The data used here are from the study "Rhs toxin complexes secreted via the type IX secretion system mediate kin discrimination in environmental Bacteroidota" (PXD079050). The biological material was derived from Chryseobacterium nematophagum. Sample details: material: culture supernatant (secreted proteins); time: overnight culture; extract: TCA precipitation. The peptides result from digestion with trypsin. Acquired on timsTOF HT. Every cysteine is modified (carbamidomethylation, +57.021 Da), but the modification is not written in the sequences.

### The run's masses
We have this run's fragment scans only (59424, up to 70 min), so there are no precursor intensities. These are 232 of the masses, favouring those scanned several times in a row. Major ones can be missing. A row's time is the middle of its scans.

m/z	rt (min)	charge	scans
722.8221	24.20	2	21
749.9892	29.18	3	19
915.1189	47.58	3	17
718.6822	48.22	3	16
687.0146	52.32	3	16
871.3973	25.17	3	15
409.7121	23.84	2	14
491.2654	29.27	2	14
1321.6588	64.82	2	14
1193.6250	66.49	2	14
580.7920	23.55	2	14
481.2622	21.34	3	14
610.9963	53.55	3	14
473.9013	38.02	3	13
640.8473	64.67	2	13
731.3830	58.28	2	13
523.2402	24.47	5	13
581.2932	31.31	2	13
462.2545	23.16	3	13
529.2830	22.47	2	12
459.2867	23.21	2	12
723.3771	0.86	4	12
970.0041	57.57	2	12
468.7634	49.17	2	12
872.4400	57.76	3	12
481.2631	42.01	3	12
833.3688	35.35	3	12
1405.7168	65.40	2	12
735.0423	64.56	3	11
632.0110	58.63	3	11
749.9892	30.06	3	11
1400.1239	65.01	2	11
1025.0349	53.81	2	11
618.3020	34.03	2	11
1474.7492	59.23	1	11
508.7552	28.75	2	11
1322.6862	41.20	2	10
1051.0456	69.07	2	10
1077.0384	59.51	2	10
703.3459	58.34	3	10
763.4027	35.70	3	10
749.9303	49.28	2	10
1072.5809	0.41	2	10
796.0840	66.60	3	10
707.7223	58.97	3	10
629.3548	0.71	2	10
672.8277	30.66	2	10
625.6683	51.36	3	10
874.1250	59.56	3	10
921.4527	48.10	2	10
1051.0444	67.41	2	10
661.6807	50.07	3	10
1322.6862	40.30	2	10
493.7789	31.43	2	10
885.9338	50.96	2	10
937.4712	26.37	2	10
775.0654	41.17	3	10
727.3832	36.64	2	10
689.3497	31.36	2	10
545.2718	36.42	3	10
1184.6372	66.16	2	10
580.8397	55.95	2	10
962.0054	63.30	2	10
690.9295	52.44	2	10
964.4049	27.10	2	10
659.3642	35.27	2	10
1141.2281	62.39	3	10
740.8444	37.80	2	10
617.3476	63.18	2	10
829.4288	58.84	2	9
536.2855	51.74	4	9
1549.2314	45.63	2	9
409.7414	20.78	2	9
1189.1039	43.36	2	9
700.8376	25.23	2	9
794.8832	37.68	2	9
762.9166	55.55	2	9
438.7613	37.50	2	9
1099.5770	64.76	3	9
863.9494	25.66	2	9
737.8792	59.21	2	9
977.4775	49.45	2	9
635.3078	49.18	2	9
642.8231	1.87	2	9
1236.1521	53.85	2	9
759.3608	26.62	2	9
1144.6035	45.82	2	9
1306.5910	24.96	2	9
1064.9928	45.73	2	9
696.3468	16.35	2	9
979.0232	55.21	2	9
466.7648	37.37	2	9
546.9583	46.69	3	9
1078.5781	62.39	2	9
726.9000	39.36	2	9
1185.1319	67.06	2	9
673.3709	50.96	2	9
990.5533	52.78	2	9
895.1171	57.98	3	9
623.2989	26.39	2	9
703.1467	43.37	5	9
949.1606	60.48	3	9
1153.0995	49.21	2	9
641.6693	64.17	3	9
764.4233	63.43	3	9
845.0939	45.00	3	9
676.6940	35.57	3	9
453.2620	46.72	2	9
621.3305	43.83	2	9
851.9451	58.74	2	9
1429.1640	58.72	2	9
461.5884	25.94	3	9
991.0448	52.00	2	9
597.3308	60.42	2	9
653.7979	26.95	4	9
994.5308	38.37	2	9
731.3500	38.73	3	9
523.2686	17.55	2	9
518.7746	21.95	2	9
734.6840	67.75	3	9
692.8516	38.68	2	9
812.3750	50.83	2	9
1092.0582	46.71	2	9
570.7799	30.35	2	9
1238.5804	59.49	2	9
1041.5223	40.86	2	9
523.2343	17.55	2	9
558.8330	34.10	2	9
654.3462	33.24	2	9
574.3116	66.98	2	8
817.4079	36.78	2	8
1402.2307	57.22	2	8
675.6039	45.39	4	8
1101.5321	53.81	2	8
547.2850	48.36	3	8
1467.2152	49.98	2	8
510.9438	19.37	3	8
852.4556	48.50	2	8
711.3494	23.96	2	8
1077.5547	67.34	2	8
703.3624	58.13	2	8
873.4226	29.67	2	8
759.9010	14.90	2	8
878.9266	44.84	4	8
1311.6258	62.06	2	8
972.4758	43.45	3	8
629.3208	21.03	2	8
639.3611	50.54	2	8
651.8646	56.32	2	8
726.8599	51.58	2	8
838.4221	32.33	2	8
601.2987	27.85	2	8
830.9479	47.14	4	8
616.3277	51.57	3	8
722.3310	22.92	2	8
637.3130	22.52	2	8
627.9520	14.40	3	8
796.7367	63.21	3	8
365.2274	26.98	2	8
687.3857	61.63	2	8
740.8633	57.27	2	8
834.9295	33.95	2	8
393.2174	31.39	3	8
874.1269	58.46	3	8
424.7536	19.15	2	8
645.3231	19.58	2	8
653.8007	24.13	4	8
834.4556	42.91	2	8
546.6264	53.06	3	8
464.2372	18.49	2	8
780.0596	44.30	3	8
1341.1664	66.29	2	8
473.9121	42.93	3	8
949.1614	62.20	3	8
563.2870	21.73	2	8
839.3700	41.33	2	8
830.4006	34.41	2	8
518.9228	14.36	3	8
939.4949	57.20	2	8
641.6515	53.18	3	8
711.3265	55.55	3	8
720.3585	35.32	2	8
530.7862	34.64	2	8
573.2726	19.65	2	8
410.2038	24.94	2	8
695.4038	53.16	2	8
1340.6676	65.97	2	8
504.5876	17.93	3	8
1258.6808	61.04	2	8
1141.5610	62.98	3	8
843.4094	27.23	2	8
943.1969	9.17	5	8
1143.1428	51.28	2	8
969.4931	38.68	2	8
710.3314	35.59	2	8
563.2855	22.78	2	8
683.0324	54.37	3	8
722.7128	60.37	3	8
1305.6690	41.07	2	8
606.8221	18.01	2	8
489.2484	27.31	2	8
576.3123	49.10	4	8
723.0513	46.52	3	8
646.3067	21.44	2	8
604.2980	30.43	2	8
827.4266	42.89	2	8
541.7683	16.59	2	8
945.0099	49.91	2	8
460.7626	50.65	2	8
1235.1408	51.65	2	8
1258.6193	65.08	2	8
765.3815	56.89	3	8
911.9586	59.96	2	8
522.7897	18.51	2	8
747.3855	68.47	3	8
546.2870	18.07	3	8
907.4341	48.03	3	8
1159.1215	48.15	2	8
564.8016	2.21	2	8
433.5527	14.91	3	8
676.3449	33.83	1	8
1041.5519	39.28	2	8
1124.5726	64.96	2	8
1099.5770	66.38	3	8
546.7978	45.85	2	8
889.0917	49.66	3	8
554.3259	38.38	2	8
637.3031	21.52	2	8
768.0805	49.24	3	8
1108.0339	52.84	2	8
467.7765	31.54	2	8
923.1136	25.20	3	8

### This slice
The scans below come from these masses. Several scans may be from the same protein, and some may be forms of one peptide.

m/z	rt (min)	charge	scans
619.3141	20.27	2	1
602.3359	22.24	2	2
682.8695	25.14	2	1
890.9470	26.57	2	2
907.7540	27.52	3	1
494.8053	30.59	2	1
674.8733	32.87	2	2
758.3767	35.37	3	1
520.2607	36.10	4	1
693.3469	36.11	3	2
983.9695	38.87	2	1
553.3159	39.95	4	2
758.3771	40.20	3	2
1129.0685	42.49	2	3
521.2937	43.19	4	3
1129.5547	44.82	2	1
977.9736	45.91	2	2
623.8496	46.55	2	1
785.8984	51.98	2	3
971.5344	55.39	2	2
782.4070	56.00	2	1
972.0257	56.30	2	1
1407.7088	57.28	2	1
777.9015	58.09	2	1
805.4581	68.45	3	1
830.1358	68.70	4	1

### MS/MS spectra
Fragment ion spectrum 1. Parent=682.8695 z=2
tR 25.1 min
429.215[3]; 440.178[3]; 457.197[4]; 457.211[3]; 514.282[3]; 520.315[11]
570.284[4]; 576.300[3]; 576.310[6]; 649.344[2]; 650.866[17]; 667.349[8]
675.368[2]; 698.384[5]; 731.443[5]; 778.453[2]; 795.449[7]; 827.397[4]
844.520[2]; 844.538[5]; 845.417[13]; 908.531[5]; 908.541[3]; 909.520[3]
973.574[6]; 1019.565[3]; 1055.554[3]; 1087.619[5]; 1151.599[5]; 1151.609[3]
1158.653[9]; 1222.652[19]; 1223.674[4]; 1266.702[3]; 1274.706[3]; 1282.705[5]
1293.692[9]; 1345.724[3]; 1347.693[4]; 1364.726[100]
Interpreted peaks:
- 440.18: b5-NH3
- 457.21: b5
- 520.32: y4
- 570.28: b6
- 576.31: y9 2+
- 650.87: p-CH4SO 2+
- 667.35: y5
- 698.38: b7
- 731.44: y6-CH4SO
- 795.45: y6
- 827.40: b8-H2O
- 845.42: b8
- 908.53: y7
- 973.57: y8-CH4SO
- 1019.57: y8-H2O
- 1055.55: b10
- 1087.62: y9-CH4SO
- 1151.61: y9
- 1158.65: y10-CH4SO
- 1222.65: y10
- 1293.69: y11
- 1364.73: p
Sequence: AAANELKM(ox)PLYK
Confidence: very strong, 99%

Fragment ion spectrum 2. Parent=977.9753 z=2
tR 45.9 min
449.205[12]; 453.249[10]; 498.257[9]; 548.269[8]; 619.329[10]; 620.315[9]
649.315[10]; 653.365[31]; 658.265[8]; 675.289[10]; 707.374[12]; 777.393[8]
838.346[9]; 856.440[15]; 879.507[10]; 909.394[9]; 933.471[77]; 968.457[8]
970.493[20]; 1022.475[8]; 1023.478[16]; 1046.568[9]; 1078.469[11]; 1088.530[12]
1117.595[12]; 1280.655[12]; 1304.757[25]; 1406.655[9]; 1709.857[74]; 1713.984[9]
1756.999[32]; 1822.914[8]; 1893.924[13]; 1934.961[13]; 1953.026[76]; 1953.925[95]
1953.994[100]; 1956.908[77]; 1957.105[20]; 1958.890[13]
Interpreted peaks:
- 658.27: b6-NH3
- 675.29: b6
- 707.37: y6
- 838.35: b7
- 909.39: b8
- 933.47: y8
- 1022.48: b9
- 1046.57: y9
- 1117.60: y10
- 1280.66: y11
- 1709.86: y15
Sequence: MNPGQFYALPQ(deam)SPQTFK
Confidence: strong, 85%
Alternatives: anything else [very weak, 15%]

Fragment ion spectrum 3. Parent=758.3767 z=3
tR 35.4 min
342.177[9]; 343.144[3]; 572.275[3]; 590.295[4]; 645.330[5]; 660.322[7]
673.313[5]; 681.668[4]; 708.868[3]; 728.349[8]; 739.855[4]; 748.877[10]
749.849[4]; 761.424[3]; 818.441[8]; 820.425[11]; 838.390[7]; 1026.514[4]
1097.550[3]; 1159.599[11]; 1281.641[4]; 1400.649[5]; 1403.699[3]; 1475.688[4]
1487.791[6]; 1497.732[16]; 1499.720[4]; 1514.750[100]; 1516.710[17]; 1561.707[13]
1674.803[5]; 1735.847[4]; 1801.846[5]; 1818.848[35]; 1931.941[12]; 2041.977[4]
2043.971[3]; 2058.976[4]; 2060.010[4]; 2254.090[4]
Interpreted peaks:
- 342.18: b3
- 673.31: y12 2+
- 728.35: y6
- 1026.51: y9
- 1097.55: y10
- 1281.64: y12-CH4SO
- 1561.71: y14
- 1674.80: y15
- 1818.85: y17
- 1931.94: y18
- 2041.98: y19-H2O
Sequence: VNQIGSLSETM(ox)AAVQMAQHNK
Confidence: strong, 90%

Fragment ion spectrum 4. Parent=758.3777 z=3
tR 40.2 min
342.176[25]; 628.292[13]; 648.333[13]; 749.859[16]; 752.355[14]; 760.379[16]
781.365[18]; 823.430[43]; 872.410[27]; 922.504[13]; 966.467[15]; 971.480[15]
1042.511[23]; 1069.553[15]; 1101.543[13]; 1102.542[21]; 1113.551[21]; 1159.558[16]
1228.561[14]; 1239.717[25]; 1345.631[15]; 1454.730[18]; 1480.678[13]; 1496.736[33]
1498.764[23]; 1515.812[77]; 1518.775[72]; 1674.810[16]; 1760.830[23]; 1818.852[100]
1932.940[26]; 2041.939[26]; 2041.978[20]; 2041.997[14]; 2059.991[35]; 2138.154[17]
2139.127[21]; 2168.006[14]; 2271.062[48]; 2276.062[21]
Same precursor as scan 3, but 5 min later. A modification may sit on another residue here, which would move the fragments between the two sites. Recurring here: scan 3's b3, y15 and y17.
Interpreted peaks:
- 342.18: b3
- 752.36: p-H2O 3+
- 781.37: y14 2+
- 872.41: y7
- 966.47: y18 2+
- 971.48: y8
- 1042.51: y9
- 1113.55: y10
- 1345.63: y12
- 1674.81: y15
- 1818.85: y17
- 2041.98: y19-H2O
- 2059.99: y19
Sequence: VNQIGSLSETMAAVQM(ox)AQHNK
Confidence: very strong, 99%

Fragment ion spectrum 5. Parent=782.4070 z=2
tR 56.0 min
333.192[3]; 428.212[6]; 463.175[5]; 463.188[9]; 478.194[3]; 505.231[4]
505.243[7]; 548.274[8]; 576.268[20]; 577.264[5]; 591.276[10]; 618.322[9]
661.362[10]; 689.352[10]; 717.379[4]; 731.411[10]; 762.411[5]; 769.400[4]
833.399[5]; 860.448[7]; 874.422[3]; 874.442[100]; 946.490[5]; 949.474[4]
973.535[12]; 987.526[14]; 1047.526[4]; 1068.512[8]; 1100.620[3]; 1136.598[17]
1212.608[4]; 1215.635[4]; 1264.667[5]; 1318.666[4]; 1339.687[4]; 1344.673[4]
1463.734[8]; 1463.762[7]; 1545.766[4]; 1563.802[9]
Interpreted peaks:
- 333.19: y2
- 428.21: b4
- 478.19: internal DAQY
- 505.24: y4
- 591.28: b5
- 618.32: y5
- 731.41: y6
- 833.40: b7
- 860.45: y7
- 946.49: b8
- 973.54: y8
- 1136.60: y9
- 1264.67: y10
- 1318.67: y11-NH3
- 1563.80: p
Sequence: IDAQYLELIGDWK
Confidence: very strong, 99%
Likely interfering peptide: AFEDLLPDSITWR, 2+, precursor 781.90. Ions: b5 576.27, b6 689.35, y7 874.44, y8 987.53, y10 1215.64, y11 1344.67

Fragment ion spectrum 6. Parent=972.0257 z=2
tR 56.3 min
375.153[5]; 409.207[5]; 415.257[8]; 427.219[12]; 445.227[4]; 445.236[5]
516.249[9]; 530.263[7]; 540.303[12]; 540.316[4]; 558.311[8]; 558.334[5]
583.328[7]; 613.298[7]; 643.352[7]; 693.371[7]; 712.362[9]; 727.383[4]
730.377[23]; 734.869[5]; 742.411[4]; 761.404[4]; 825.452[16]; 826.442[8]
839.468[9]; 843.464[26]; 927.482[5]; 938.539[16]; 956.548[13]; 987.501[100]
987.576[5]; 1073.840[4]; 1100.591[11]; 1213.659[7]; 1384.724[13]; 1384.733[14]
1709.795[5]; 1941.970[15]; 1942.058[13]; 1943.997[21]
Interpreted peaks:
- 415.26: b4
- 516.25: internal VTWE
- 530.26: internal TWEL
- 583.33: b5-H2O
- 712.36: b6-H2O
- 730.38: b6
- 761.40: y7
- 825.45: b7-H2O
- 843.46: b7
- 938.54: b8-H2O
- 956.55: b8
- 987.50: y9
- 1100.59: y10
- 1213.66: y11
Sequence: TIVTWELLPQ(deam)GDETLVK
Confidence: strong, 85%
Alternatives: anything else [very weak, 15%]

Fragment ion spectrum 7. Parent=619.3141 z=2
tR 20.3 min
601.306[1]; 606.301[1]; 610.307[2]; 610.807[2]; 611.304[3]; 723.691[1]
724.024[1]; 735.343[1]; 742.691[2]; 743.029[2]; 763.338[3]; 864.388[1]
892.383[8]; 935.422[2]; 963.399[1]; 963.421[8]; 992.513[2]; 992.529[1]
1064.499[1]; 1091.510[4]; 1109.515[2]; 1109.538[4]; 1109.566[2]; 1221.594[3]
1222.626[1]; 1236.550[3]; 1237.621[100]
Interpreted peaks:
- 610.31: p-H2O 2+
- 610.81: p-NH3 2+
- 611.30: p-NH3 2+ isotope
- 735.34: a7
- 763.34: b7
- 892.38: b8
- 935.42: a9
- 963.40: b9
- 992.51: y8
- 1091.51: b10
- 1237.62: p
Sequence: SSAQLM(ox)EEAKK
Confidence: strong, 90%

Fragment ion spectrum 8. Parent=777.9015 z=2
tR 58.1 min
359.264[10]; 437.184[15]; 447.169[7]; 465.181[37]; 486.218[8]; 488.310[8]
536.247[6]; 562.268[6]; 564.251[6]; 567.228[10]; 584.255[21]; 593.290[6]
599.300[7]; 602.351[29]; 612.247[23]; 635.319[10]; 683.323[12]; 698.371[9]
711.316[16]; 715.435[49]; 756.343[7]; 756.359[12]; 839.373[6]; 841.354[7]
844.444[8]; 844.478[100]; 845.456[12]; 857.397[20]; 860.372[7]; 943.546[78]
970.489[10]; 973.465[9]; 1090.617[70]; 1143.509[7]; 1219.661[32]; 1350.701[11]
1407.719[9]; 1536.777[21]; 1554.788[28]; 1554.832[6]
Interpreted peaks:
- 359.26: y3
- 437.18: a4
- 447.17: b4-H2O
- 465.18: b4
- 486.22: internal ELNE
- 488.31: y4
- 584.26: a5
- 602.35: y5
- 612.25: b5
- 683.32: a6
- 711.32: b6
- 715.44: y6
- 844.48: y7
- 943.55: y8
- 1090.62: y9
- 1219.66: y10
- 1350.70: y11
- 1407.72: y12
- 1554.79: p
Sequence: FGMEFVELNELVK
Confidence: very strong, 99%

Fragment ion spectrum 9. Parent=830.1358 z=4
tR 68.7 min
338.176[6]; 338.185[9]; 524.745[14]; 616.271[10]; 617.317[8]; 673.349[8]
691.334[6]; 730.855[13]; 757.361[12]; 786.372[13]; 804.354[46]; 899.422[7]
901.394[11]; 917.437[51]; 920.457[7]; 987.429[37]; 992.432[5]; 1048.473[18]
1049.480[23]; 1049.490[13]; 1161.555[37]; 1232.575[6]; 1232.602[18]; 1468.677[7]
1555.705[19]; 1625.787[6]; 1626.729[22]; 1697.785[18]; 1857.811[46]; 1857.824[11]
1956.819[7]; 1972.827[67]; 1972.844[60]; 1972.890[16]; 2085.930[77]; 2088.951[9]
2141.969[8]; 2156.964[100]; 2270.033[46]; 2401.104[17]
Interpreted peaks:
- 338.19: y2
- 524.75: b10 2+
- 616.27: y4
- 673.35: b13 2+
- 730.86: b14 2+
- 757.36: y19 3+
- 786.37: y6
- 804.35: b8
- 899.42: b9-H2O
- 901.39: y7
- 917.44: b9
- 1048.47: b10
- 1049.48: b10 isotope
- 1161.56: b11
- 1232.60: b12
- 1468.68: y11
- 1555.71: y12
- 1626.73: y13
- 1697.79: y14
- 1857.81: y15
- 1972.84: y16
- 2085.93: y17
- 2156.96: y18
- 2270.03: y19
- 2401.10: y20
Sequence: AGYKPGDDIMIALDCAASEFYKDGIYDYR
Confidence: very strong, 99%

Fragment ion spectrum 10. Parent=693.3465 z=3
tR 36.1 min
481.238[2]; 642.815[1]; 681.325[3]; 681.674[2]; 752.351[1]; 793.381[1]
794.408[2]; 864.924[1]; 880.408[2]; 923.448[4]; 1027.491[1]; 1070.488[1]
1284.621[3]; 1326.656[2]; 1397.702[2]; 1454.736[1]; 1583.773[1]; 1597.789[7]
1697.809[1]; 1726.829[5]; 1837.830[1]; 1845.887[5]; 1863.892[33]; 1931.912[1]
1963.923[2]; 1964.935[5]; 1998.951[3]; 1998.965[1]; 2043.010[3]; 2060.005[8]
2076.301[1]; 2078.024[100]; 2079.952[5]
Interpreted peaks:
- 481.24: b4
- 642.82: b11 2+
- 681.33: y6
- 752.35: b7
- 794.41: y7
- 880.41: b8
- 923.45: y8
- 1027.49: b9
- 1284.62: b11
- 1326.66: y11
- 1397.70: b12
- 1454.74: b13
- 1583.77: b14
- 1597.79: y14
- 1697.81: b15
- 1726.83: y15
- 1845.89: y16-H2O
- 1863.89: y16
- 1931.91: b17
- 1964.94: y17
- 2078.02: p
Sequence: LTHEGVDQFKELGENFSK
Confidence: very strong, 99%

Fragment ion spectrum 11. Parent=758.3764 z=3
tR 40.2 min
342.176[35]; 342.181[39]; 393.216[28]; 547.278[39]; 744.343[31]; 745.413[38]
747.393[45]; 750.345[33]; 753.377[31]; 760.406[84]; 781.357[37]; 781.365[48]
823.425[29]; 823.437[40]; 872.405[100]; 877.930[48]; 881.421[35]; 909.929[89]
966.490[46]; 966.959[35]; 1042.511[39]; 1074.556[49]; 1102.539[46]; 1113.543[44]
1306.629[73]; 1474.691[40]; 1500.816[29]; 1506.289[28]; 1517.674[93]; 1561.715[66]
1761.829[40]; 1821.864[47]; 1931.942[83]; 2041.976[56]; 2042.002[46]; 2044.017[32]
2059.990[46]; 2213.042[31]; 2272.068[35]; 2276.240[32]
Same precursor as scan 3, but 5 min later. A modification may sit on another residue here, which would move the fragments between the two sites. Shared peaks include that scan's b3, y14 and y18.
Interpreted peaks:
- 342.18: b3
- 744.34: y6
- 781.36: y14 2+
- 872.41: y7
- 877.93: y17-CH4SO 2+
- 881.42: y16 2+
- 909.93: y17 2+
- 1042.51: y9
- 1113.54: y10
- 1474.69: y13
- 1561.72: y14
- 1761.83: y16
- 1931.94: y18
- 2041.98: y19-H2O
- 2059.99: y19
Sequence: VNQIGSLSETMAAVQM(ox)AQHNK
Confidence: very strong, 99%

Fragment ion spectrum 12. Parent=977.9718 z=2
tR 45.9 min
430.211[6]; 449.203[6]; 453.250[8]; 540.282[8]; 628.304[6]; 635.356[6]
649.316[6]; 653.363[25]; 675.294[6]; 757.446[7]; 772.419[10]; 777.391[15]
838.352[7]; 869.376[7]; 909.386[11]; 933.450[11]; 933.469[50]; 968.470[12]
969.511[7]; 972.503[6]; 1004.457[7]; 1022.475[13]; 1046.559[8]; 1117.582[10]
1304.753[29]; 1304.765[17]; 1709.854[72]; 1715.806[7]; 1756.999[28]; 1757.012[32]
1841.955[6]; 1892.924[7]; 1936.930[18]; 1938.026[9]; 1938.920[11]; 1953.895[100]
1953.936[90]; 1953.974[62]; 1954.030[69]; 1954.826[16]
Interpreted peaks:
- 430.21: internal PGQF
- 675.29: b6
- 838.35: b7
- 909.39: b8
- 933.47: y8
- 1004.46: b9-H2O
- 1022.48: b9
- 1046.56: y9
- 1117.58: y10
- 1709.85: y15
Sequence: MNPGQFYALPQ(deam)SPQTFK
Confidence: weak, 40%
Alternatives: MNPGQFYALPQSPQ(deam)TFK [weak, 40%]; anything else [very weak, 20%]
Same sequence; the site is what is uncertain.

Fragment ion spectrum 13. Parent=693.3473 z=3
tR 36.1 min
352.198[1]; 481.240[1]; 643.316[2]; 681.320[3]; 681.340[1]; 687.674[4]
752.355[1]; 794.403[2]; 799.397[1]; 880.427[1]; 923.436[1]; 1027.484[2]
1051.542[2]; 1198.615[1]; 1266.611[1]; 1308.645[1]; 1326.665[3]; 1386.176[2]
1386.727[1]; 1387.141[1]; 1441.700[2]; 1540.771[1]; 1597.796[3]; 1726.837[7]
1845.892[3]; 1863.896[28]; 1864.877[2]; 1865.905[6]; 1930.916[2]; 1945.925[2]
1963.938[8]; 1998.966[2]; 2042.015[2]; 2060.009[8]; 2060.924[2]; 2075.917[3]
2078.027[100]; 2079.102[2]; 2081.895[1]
Same precursor as scan 10 and at about the same time. Shared peaks include scan 10's b9, y6, y7, y8, y11, y14, y15 and y16.
Interpreted peaks:
- 352.20: b3
- 481.24: b4
- 681.32: y6
- 687.67: p-NH3 3+
- 752.36: b7
- 794.40: y7
- 799.40: y14 2+
- 880.43: b8
- 923.44: y8
- 1027.48: b9
- 1051.54: y9
- 1198.62: y10
- 1266.61: b11-H2O
- 1308.65: y11-H2O
- 1326.67: y11
- 1441.70: y12
- 1540.77: y13
- 1597.80: y14
- 1726.84: y15
- 1845.89: y16-H2O
- 1863.90: y16
- 2078.03: p
Sequence: LTHEGVDQFKELGENFSK
Confidence: very strong, 99%

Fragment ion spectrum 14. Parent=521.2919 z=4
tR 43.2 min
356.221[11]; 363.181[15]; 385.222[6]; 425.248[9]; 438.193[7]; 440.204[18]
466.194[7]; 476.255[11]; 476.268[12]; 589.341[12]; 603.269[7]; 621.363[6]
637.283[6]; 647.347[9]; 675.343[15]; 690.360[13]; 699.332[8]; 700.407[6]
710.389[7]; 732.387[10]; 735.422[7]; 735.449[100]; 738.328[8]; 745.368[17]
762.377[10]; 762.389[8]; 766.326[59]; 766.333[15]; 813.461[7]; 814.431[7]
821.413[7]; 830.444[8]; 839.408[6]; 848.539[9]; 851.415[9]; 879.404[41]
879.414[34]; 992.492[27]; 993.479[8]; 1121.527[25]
Interpreted peaks:
- 438.19: b3
- 440.20: b7 2+
- 589.34: internal PQHIL
- 621.36: y5-NH3
- 637.28: b5
- 735.45: y6
- 738.33: a6
- 766.33: b6
- 848.54: y7
- 851.42: a7
- 879.41: b7
- 992.49: b8
- 1121.53: b9
Sequence: YHHQAEILEIIPQHILK
Confidence: strong, 85%
Alternatives: YHHQAEIIEIIPQHILK [very weak, 15%]
I/L variants: identical fragment masses.

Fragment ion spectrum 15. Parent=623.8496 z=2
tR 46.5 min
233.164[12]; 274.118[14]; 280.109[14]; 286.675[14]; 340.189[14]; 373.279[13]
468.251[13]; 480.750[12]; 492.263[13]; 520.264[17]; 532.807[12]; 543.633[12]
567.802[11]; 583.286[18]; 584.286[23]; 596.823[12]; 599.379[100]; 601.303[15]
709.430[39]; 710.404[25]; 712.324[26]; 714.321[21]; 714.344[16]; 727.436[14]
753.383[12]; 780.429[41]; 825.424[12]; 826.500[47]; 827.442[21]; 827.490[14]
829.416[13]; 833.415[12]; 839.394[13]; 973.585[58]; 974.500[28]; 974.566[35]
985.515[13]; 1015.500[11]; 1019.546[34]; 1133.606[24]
Interpreted peaks:
- 274.12: b2
- 340.19: internal PEL
- 373.28: y3
- 492.26: a4
- 520.26: b4
- 599.38: y5
- 709.43: y6-H2O
- 710.40: y6-NH3
- 727.44: y6
- 826.50: y7
- 973.59: y8
- 1133.61: y9
Sequence: LCFVQPELLK
Confidence: very strong, 99%

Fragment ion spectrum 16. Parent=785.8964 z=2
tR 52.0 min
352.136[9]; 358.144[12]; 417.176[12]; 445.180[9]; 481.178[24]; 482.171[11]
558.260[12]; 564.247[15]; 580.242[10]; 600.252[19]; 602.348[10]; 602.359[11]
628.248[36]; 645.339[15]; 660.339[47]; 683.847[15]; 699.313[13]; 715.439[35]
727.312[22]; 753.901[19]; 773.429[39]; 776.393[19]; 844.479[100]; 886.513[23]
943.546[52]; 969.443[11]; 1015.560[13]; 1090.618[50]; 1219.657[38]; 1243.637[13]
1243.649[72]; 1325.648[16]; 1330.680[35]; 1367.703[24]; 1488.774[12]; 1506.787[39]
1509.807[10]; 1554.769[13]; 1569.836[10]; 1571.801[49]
Relative to scan 8, the neutral mass is about 15.99 Da heavier. Shared peaks include scan 8's y5, y6, y7, y8, y9 and y10. Shifted by that mass: scan 8's b4 to 481.18, b5 to 628.25, b6 to 727.31.
Interpreted peaks:
- 352.14: b3
- 417.18: b4-CH4SO
- 481.18: b4
- 564.25: b5-CH4SO
- 600.25: a5
- 602.35: y5
- 628.25: b5
- 683.85: y11 2+
- 715.44: y6
- 727.31: b6
- 753.90: p-CH4SO 2+
- 844.48: y7
- 943.55: y8
- 969.44: b8
- 1090.62: y9
- 1219.66: y10
Sequence: FGM(ox)EFVELNELVK
Confidence: very strong, 99%

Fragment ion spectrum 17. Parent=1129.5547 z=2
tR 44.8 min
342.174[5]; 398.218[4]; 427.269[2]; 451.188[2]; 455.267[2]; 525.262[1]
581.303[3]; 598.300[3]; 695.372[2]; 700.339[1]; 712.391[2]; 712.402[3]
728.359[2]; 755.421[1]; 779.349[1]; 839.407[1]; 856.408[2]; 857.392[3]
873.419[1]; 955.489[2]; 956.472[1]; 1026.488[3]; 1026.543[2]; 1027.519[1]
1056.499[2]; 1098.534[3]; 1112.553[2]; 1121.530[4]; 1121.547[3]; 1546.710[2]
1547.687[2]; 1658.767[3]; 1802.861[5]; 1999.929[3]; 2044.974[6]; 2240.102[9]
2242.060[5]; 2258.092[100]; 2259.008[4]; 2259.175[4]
Interpreted peaks:
- 342.17: b3
- 398.22: y3
- 427.27: a4
- 455.27: b4
- 581.30: b6-H2O
- 695.37: b7-NH3
- 712.40: b7
- 728.36: y6
- 857.39: y7
- 956.47: y8
- 1027.52: y9
- 1056.50: b20 2+
- 1098.53: y10
- 1546.71: y14
- 2044.97: y19
- 2258.09: p
Sequence: VNQIGSLSETMAAVQ(deam)MAQHNK
Confidence: weak, 50%
Alternatives: VNQIGSLSETMAAVQMAQ(deam)HNK [weak, 45%]
Same sequence; the site is what is uncertain.

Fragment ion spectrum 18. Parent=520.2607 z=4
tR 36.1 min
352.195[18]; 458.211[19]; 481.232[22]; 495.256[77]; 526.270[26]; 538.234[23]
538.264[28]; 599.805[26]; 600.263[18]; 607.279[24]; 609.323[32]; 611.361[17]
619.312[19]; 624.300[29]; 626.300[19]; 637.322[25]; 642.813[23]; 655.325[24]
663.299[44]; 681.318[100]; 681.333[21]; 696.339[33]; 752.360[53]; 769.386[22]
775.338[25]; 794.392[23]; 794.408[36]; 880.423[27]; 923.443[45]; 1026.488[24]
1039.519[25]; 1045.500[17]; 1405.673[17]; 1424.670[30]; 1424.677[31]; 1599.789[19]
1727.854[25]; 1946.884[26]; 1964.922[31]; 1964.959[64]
Same neutral mass as scan 10, at another charge and at about the same time. The peaks in common include scan 10's b4, b7, b8, b11 2+, y6, y7, y8 and y17.
Interpreted peaks:
- 352.20: b3
- 481.23: b4
- 495.26: y4
- 526.27: y9 2+
- 538.26: b5
- 599.81: y10 2+
- 607.28: y5-NH3
- 619.31: b6-H2O
- 624.30: y5
- 637.32: b6
- 642.81: b11 2+
- 655.33: y11-NH3 2+
- 663.30: y6-H2O
- 681.32: y6
- 752.36: b7
- 794.41: y7
- 880.42: b8
- 923.44: y8
- 1424.67: y12-NH3
- 1964.92: y17
Sequence: LTHEGVDQFKELGENFSK
Confidence: very strong, 99%

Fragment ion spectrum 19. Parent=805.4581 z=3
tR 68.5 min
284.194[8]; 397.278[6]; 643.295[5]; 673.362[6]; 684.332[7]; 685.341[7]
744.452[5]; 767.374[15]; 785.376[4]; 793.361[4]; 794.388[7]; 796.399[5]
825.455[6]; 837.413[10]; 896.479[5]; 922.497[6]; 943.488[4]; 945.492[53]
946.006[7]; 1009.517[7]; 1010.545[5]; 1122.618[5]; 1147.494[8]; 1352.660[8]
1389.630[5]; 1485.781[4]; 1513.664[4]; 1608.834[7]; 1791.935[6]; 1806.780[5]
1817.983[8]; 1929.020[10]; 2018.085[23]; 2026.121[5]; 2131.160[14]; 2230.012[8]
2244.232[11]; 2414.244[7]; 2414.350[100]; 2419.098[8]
Interpreted peaks:
- 284.19: b3
- 397.28: b4
- 794.39: y6
- 922.50: y7
- 945.49: y16 2+
- 1009.52: y8
- 1122.62: y9
- 1352.66: y11
- 2018.09: y17
- 2026.12: b18
- 2131.16: y18
- 2244.23: y19
- 2414.35: p
Sequence: GIILKPIDIVDDISKEEFLEK
Confidence: very strong, 99%

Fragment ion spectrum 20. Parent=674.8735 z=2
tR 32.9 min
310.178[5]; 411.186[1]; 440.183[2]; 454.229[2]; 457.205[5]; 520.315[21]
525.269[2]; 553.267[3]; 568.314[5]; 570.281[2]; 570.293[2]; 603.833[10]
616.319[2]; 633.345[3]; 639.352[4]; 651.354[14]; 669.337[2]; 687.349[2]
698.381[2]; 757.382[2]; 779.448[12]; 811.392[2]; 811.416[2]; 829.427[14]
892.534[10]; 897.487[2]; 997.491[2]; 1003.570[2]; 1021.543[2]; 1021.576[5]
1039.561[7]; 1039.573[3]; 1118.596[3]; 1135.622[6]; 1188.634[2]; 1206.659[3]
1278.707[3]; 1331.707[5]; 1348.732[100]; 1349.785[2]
Compared with scan 1, this peptide measures about 15.99 Da lighter. Shared peaks include scan 1's b5, b6, b7 and y4. Moved by the same mass: that scan's b8 to 829.43, b10 to 1039.56, y5 to 651.35, y6 to 779.45, y7 to 892.53.
Interpreted peaks:
- 310.18: y2
- 440.18: b5-NH3
- 457.21: b5
- 520.32: y4
- 553.27: b6-NH3
- 568.31: y9 2+
- 570.29: b6
- 603.83: y10 2+
- 639.35: y11 2+
- 651.35: y5
- 698.38: b7
- 779.45: y6
- 811.42: b8-H2O
- 829.43: b8
- 892.53: y7
- 1003.57: y8-H2O
- 1021.54: b10-H2O
- 1021.58: y8
- 1039.56: b10
- 1118.60: y9-NH3
- 1135.62: y9
- 1206.66: y10
- 1348.73: p
Sequence: AAANELKMPLYK
Confidence: very strong, 99%

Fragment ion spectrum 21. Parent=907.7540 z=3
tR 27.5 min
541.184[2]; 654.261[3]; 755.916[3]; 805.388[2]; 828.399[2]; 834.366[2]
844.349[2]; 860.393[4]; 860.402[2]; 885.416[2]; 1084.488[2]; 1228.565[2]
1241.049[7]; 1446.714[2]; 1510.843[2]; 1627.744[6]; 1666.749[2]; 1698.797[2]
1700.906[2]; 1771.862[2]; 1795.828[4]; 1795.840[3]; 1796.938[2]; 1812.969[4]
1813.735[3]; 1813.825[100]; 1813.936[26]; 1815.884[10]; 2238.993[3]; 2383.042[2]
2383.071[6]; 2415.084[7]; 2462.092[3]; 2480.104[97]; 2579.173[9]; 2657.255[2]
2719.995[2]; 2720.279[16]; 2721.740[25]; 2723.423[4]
Interpreted peaks:
- 844.35: y8
- 860.39: y25 3+
- 1084.49: y20 2+
- 1228.57: y11
- 2238.99: y21
- 2383.04: y23
- 2462.09: y24-H2O
- 2480.10: y24
- 2579.17: y25
Sequence: AAVPSGASTGEHEAVELRDGGSEYM(ox)GK
Confidence: strong, 90%

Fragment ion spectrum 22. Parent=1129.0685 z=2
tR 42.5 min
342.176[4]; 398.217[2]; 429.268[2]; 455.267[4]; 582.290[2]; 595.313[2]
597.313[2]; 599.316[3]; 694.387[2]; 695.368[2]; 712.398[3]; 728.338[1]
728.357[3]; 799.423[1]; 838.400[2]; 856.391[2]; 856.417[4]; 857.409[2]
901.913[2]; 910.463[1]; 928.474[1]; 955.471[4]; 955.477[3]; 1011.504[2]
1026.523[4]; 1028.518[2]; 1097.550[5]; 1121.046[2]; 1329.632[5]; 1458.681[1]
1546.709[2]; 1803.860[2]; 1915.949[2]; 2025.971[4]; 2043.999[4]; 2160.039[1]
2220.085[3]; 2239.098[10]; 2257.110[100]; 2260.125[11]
Against scan 11, the neutral mass is about 15.98 Da lighter. The peaks in common include scan 11's b3. Moved by the same mass: that scan's y6 to 728.36, y7 to 856.42, y9 to 1026.52, y10 to 1097.55, y13 to 1458.68.
Interpreted peaks:
- 342.18: b3
- 398.22: y3
- 455.27: b4
- 582.29: b6-NH3
- 597.31: y5
- 599.32: b6
- 694.39: b7-H2O
- 695.37: b7-NH3
- 712.40: b7
- 728.36: y6
- 799.42: b8
- 856.42: y7
- 901.91: y17 2+
- 910.46: b9-H2O
- 928.47: b9
- 955.48: y8
- 1011.50: b10-H2O
- 1026.52: y9
- 1097.55: y10
- 1329.63: y12
- 1458.68: y13
- 1915.95: y18
- 2025.97: y19-H2O
- 2044.00: y19
- 2257.11: p
Sequence: VNQIGSLSETMAAVQMAQHNK
Confidence: very strong, 99%

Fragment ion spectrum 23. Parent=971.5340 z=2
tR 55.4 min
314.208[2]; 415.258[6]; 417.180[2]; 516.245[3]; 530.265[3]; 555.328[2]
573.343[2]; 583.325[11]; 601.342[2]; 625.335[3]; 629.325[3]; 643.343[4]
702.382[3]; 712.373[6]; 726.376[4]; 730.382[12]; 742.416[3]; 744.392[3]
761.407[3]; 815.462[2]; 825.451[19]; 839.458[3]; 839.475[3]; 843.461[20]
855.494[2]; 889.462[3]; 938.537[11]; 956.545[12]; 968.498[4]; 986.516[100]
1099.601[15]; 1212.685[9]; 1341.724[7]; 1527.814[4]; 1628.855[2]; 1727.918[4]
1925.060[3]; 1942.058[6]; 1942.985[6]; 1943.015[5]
Against scan 6, this peptide measures about 0.98 Da lighter. Shared peaks include that scan's b4, b6, b7, b8 and y7. Moved by the same mass: scan 6's y9 to 986.52, y10 to 1099.60, y11 to 1212.69.
Interpreted peaks:
- 314.21: b3
- 415.26: b4
- 417.18: internal TWE
- 516.25: internal VTWE
- 530.27: internal TWEL
- 573.34: a5
- 583.33: b5-H2O
- 601.34: b5
- 702.38: a6
- 712.37: b6-H2O
- 730.38: b6
- 761.41: y7
- 815.46: a7
- 825.45: b7-H2O
- 843.46: b7
- 889.46: y8
- 938.54: b8-H2O
- 956.55: b8
- 968.50: y9-H2O
- 986.52: y9
- 1099.60: y10
- 1212.69: y11
- 1341.72: y12
- 1527.81: y13
- 1628.86: y14
- 1727.92: y15
- 1942.06: p
Sequence: TIVTWELLPQGDETLVK
Confidence: very strong, 99%

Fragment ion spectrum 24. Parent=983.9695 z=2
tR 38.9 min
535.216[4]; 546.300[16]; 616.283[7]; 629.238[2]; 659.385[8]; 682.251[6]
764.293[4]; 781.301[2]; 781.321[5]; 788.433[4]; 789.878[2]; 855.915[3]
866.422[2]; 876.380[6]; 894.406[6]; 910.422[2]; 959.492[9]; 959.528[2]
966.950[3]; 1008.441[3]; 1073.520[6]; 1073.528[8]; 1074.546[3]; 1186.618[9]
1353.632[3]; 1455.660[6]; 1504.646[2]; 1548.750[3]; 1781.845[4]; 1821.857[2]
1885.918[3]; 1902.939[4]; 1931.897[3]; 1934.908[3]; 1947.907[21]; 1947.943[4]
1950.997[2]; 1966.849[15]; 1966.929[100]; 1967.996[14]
Interpreted peaks:
- 535.22: b5
- 546.30: y6
- 659.39: y7
- 682.25: b6
- 764.29: b7-NH3
- 781.32: b7
- 788.43: y8
- 855.92: y16 2+
- 894.41: b8
- 959.49: y10
- 1008.44: b9
- 1073.53: y11
- 1186.62: y12
- 1781.85: y17
- 1966.93: p
Sequence: ANAYDM(ox)VLNGNEIGGGSIR
Confidence: very strong, 99%

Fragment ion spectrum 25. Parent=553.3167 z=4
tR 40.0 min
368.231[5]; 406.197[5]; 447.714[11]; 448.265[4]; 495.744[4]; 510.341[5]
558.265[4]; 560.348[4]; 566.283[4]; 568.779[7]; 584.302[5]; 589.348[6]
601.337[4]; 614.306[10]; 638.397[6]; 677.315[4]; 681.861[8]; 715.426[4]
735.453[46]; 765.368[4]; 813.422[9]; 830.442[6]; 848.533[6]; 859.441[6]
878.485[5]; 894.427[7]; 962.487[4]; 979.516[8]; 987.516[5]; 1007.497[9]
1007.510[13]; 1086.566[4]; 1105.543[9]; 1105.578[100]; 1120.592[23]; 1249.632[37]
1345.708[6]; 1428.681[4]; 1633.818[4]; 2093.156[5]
Compared with scan 14, this peptide measures about 128.10 Da heavier. Recurring here: scan 14's y6 and y7. Shifted by that mass: that scan's b3 to 566.28 (b4 here), b5 to 765.37 (b6 here), b6 to 894.43 (b7 here), b7 to 1007.51 (b8 here), b8 to 1120.59 (b9 here).
Interpreted peaks:
- 368.23: y6 2+
- 447.71: b7 2+
- 495.74: b8-NH3 2+
- 510.34: y4
- 566.28: b4
- 589.35: internal PQHIL
- 638.40: y5
- 677.32: b5-NH3
- 681.86: b11 2+
- 735.45: y6
- 765.37: b6
- 848.53: y7
- 894.43: b7
- 979.52: a8
- 1007.51: b8
- 1120.59: b9
- 1249.63: b10
- 1345.71: b11-NH3
Sequence: KYHHQAEILEIIPQHILK
Confidence: very strong, 99%

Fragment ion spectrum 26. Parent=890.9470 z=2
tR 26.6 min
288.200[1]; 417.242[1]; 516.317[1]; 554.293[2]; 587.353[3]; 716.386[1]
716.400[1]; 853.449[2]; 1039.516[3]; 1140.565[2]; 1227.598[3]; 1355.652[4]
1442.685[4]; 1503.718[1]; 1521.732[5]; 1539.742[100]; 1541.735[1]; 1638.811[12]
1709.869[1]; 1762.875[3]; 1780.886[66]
Against scan 21, this peptide measures about 940.36 Da lighter. Shifted by that mass: scan 21's y11 to 288.20 (y2 here), y23 to 1442.69 (y14 here), y24 to 1539.74 (y15 here), y25 to 1638.81 (y16 here).
Interpreted peaks:
- 288.20: y2
- 417.24: y3
- 516.32: y4
- 554.29: b7
- 587.35: y5
- 716.40: y6
- 853.45: y7
- 1039.52: y9
- 1140.57: y10
- 1227.60: y11
- 1355.65: y13
- 1442.69: y14
- 1521.73: y15-H2O
- 1539.74: y15
- 1638.81: y16
- 1709.87: y17
- 1780.89: p
Sequence: AAVPSGASTGEHEAVELR
Confidence: very strong, 99%

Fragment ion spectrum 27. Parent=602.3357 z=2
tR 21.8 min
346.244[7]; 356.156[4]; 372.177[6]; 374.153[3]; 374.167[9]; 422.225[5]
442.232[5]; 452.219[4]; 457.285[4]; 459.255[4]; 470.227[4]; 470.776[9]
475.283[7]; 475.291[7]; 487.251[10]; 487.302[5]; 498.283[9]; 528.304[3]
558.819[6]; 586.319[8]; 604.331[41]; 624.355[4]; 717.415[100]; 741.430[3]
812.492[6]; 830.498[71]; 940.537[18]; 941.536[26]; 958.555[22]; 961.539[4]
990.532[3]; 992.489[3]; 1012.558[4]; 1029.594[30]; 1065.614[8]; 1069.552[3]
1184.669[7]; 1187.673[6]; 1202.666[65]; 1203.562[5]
Interpreted peaks:
- 346.24: y3
- 356.16: b4-H2O
- 372.18: internal IEE
- 374.17: b4
- 459.26: a5
- 470.23: b5-NH3
- 470.78: y8-H2O 2+
- 475.29: y4
- 487.25: b5
- 558.82: y10 2+
- 586.32: y5-H2O
- 604.33: y5
- 717.42: y6
- 812.49: y7-H2O
- 830.50: y7
- 940.54: y8-H2O
- 941.54: y8-NH3
- 958.56: y8
- 1012.56: y9-NH3
- 1029.59: y9
Sequence: SSAQLIEEAKK
Confidence: very strong, 99%

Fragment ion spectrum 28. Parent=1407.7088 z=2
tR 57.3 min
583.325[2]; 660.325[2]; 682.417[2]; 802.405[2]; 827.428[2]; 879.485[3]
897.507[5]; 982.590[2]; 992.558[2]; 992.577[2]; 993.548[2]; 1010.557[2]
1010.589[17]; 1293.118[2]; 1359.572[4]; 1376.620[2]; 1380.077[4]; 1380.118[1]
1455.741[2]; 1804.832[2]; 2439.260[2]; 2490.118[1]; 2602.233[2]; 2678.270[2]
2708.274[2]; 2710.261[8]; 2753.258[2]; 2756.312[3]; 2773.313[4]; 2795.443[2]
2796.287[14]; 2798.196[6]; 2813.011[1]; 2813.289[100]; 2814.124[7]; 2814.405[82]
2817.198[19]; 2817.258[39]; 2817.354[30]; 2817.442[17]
Interpreted peaks:
- 660.33: y6
- 682.42: b6
- 879.49: b8-H2O
- 897.51: b8
- 982.59: a9
- 992.58: b9-H2O
- 993.55: b9-NH3
- 1010.59: b9
- 1293.12: y23-NH3 2+
- 1804.83: y16
- 2602.23: y23
- 2814.41: p
Sequence: LVILNESQLPPFTIEDETDGGEELR
Confidence: weak, 60%
Alternatives: anything else [weak, 40%]

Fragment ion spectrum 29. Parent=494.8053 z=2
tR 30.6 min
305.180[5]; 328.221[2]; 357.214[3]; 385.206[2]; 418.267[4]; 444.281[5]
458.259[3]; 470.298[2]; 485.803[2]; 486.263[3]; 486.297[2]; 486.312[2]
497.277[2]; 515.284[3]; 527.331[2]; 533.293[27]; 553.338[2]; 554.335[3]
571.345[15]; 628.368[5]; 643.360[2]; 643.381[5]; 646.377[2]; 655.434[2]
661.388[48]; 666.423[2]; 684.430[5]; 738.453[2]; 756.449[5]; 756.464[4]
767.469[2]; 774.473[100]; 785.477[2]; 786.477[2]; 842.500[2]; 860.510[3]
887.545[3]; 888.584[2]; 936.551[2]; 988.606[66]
Interpreted peaks:
- 305.18: y3
- 328.22: b3
- 357.21: internal LKD
- 418.27: y4
- 444.28: y8 2+
- 458.26: internal KDIT
- 470.30: internal LLKD
- 485.80: p-H2O 2+
- 486.30: p-NH3 2+
- 515.28: y5-H2O
- 533.29: y5
- 553.34: b5-H2O
- 571.35: b5
- 643.38: y6-H2O
- 661.39: y6
- 666.42: b6-H2O
- 684.43: b6
- 756.46: y7-H2O
- 767.47: b7-H2O
- 774.47: y7
- 785.48: b7
- 786.48: b7 isotope
- 842.50: b8
- 988.61: p
Sequence: TLLKDITGK
Confidence: very strong, 99%

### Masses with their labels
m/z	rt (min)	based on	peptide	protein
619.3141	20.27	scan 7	SSAQLM(ox)EEAKK	a variant or close relative of aspS
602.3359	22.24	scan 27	SSAQLIEEAKK	aspS
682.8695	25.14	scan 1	AAANELKM(ox)PLYK	eno
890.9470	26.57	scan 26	AAVPSGASTGEHEAVELR	eno
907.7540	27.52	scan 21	AAVPSGASTGEHEAVELRDGGSEYM(ox)GK	eno
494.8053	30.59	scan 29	TLLKDITGK	aspS
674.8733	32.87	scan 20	AAANELKMPLYK	eno
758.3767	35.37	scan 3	VNQIGSLSETM(ox)AAVQMAQHNK	eno
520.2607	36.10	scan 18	LTHEGVDQFKELGENFSK	SRPBCC domain-containing protein (A0A3M7LAE9)
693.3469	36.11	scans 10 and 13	LTHEGVDQFKELGENFSK	SRPBCC domain-containing protein (A0A3M7LAE9)
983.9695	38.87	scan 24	ANAYDM(ox)VLNGNEIGGGSIR	aspS
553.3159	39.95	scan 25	KYHHQAEILEIIPQHILK	SRPBCC domain-containing protein (A0A3M7LAE9)
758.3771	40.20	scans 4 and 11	VNQIGSLSETMAAVQM(ox)AQHNK	eno
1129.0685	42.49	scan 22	VNQIGSLSETMAAVQMAQHNK	eno
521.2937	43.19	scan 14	YHHQAEILEIIPQHILK	SRPBCC domain-containing protein (A0A3M7LAE9)
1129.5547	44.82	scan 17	VNQIGSLSETMAAVQ(deam)MAQHNK (site uncertain)	eno
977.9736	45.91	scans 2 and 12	MNPGQFYALPQ(deam)SPQTFK	aspS
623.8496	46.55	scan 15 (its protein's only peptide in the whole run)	LCFVQPELLK	TonB-dependent receptor plug domain-containing protein (A0A3M7LA45) (rests on one peptide)
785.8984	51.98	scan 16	FGM(ox)EFVELNELVK	aspS
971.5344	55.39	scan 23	TIVTWELLPQGDETLVK	SRPBCC domain-containing protein (A0A3M7LAE9)
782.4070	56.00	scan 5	IDAQYLELIGDWK	DUF2147 domain-containing protein (A0A3M7TEW9)
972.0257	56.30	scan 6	TIVTWELLPQ(deam)GDETLVK	SRPBCC domain-containing protein (A0A3M7LAE9)
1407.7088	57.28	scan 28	LVILNESQLPPFTIEDETDGGEELR (uncertain)	aspS, if the peptide is right
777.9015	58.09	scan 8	FGMEFVELNELVK	aspS
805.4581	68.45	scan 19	GIILKPIDIVDDISKEEFLEK	Cupin-like domain-containing protein (A0A3M7TFQ9)
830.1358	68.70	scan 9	AGYKPGDDIMIALDCAASEFYKDGIYDYR	eno

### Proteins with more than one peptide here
- Scans 1, 3, 4, 9, 11, 17, 20, 21, 22 and 26: 5 peptides of Enolase (eno, A0A3M7TCH9). These scans cover residues 35-61, 120-131, 228-256 and 341-361 of its 430 residues.
- Scans 2, 7, 8, 16, 24, 27 and 29: 6 peptides of Aspartate--tRNA ligase (aspS, A0A3M7L5V3) or of its close relatives. Scans 12 and 28 may belong here too.
- Scans 6, 10, 13, 14, 18, 23 and 25: 4 peptides of SRPBCC domain-containing protein (D1632_08890, A0A3M7LAE9). These scans cover residues 55-72 and 85-119 of its 140 residues.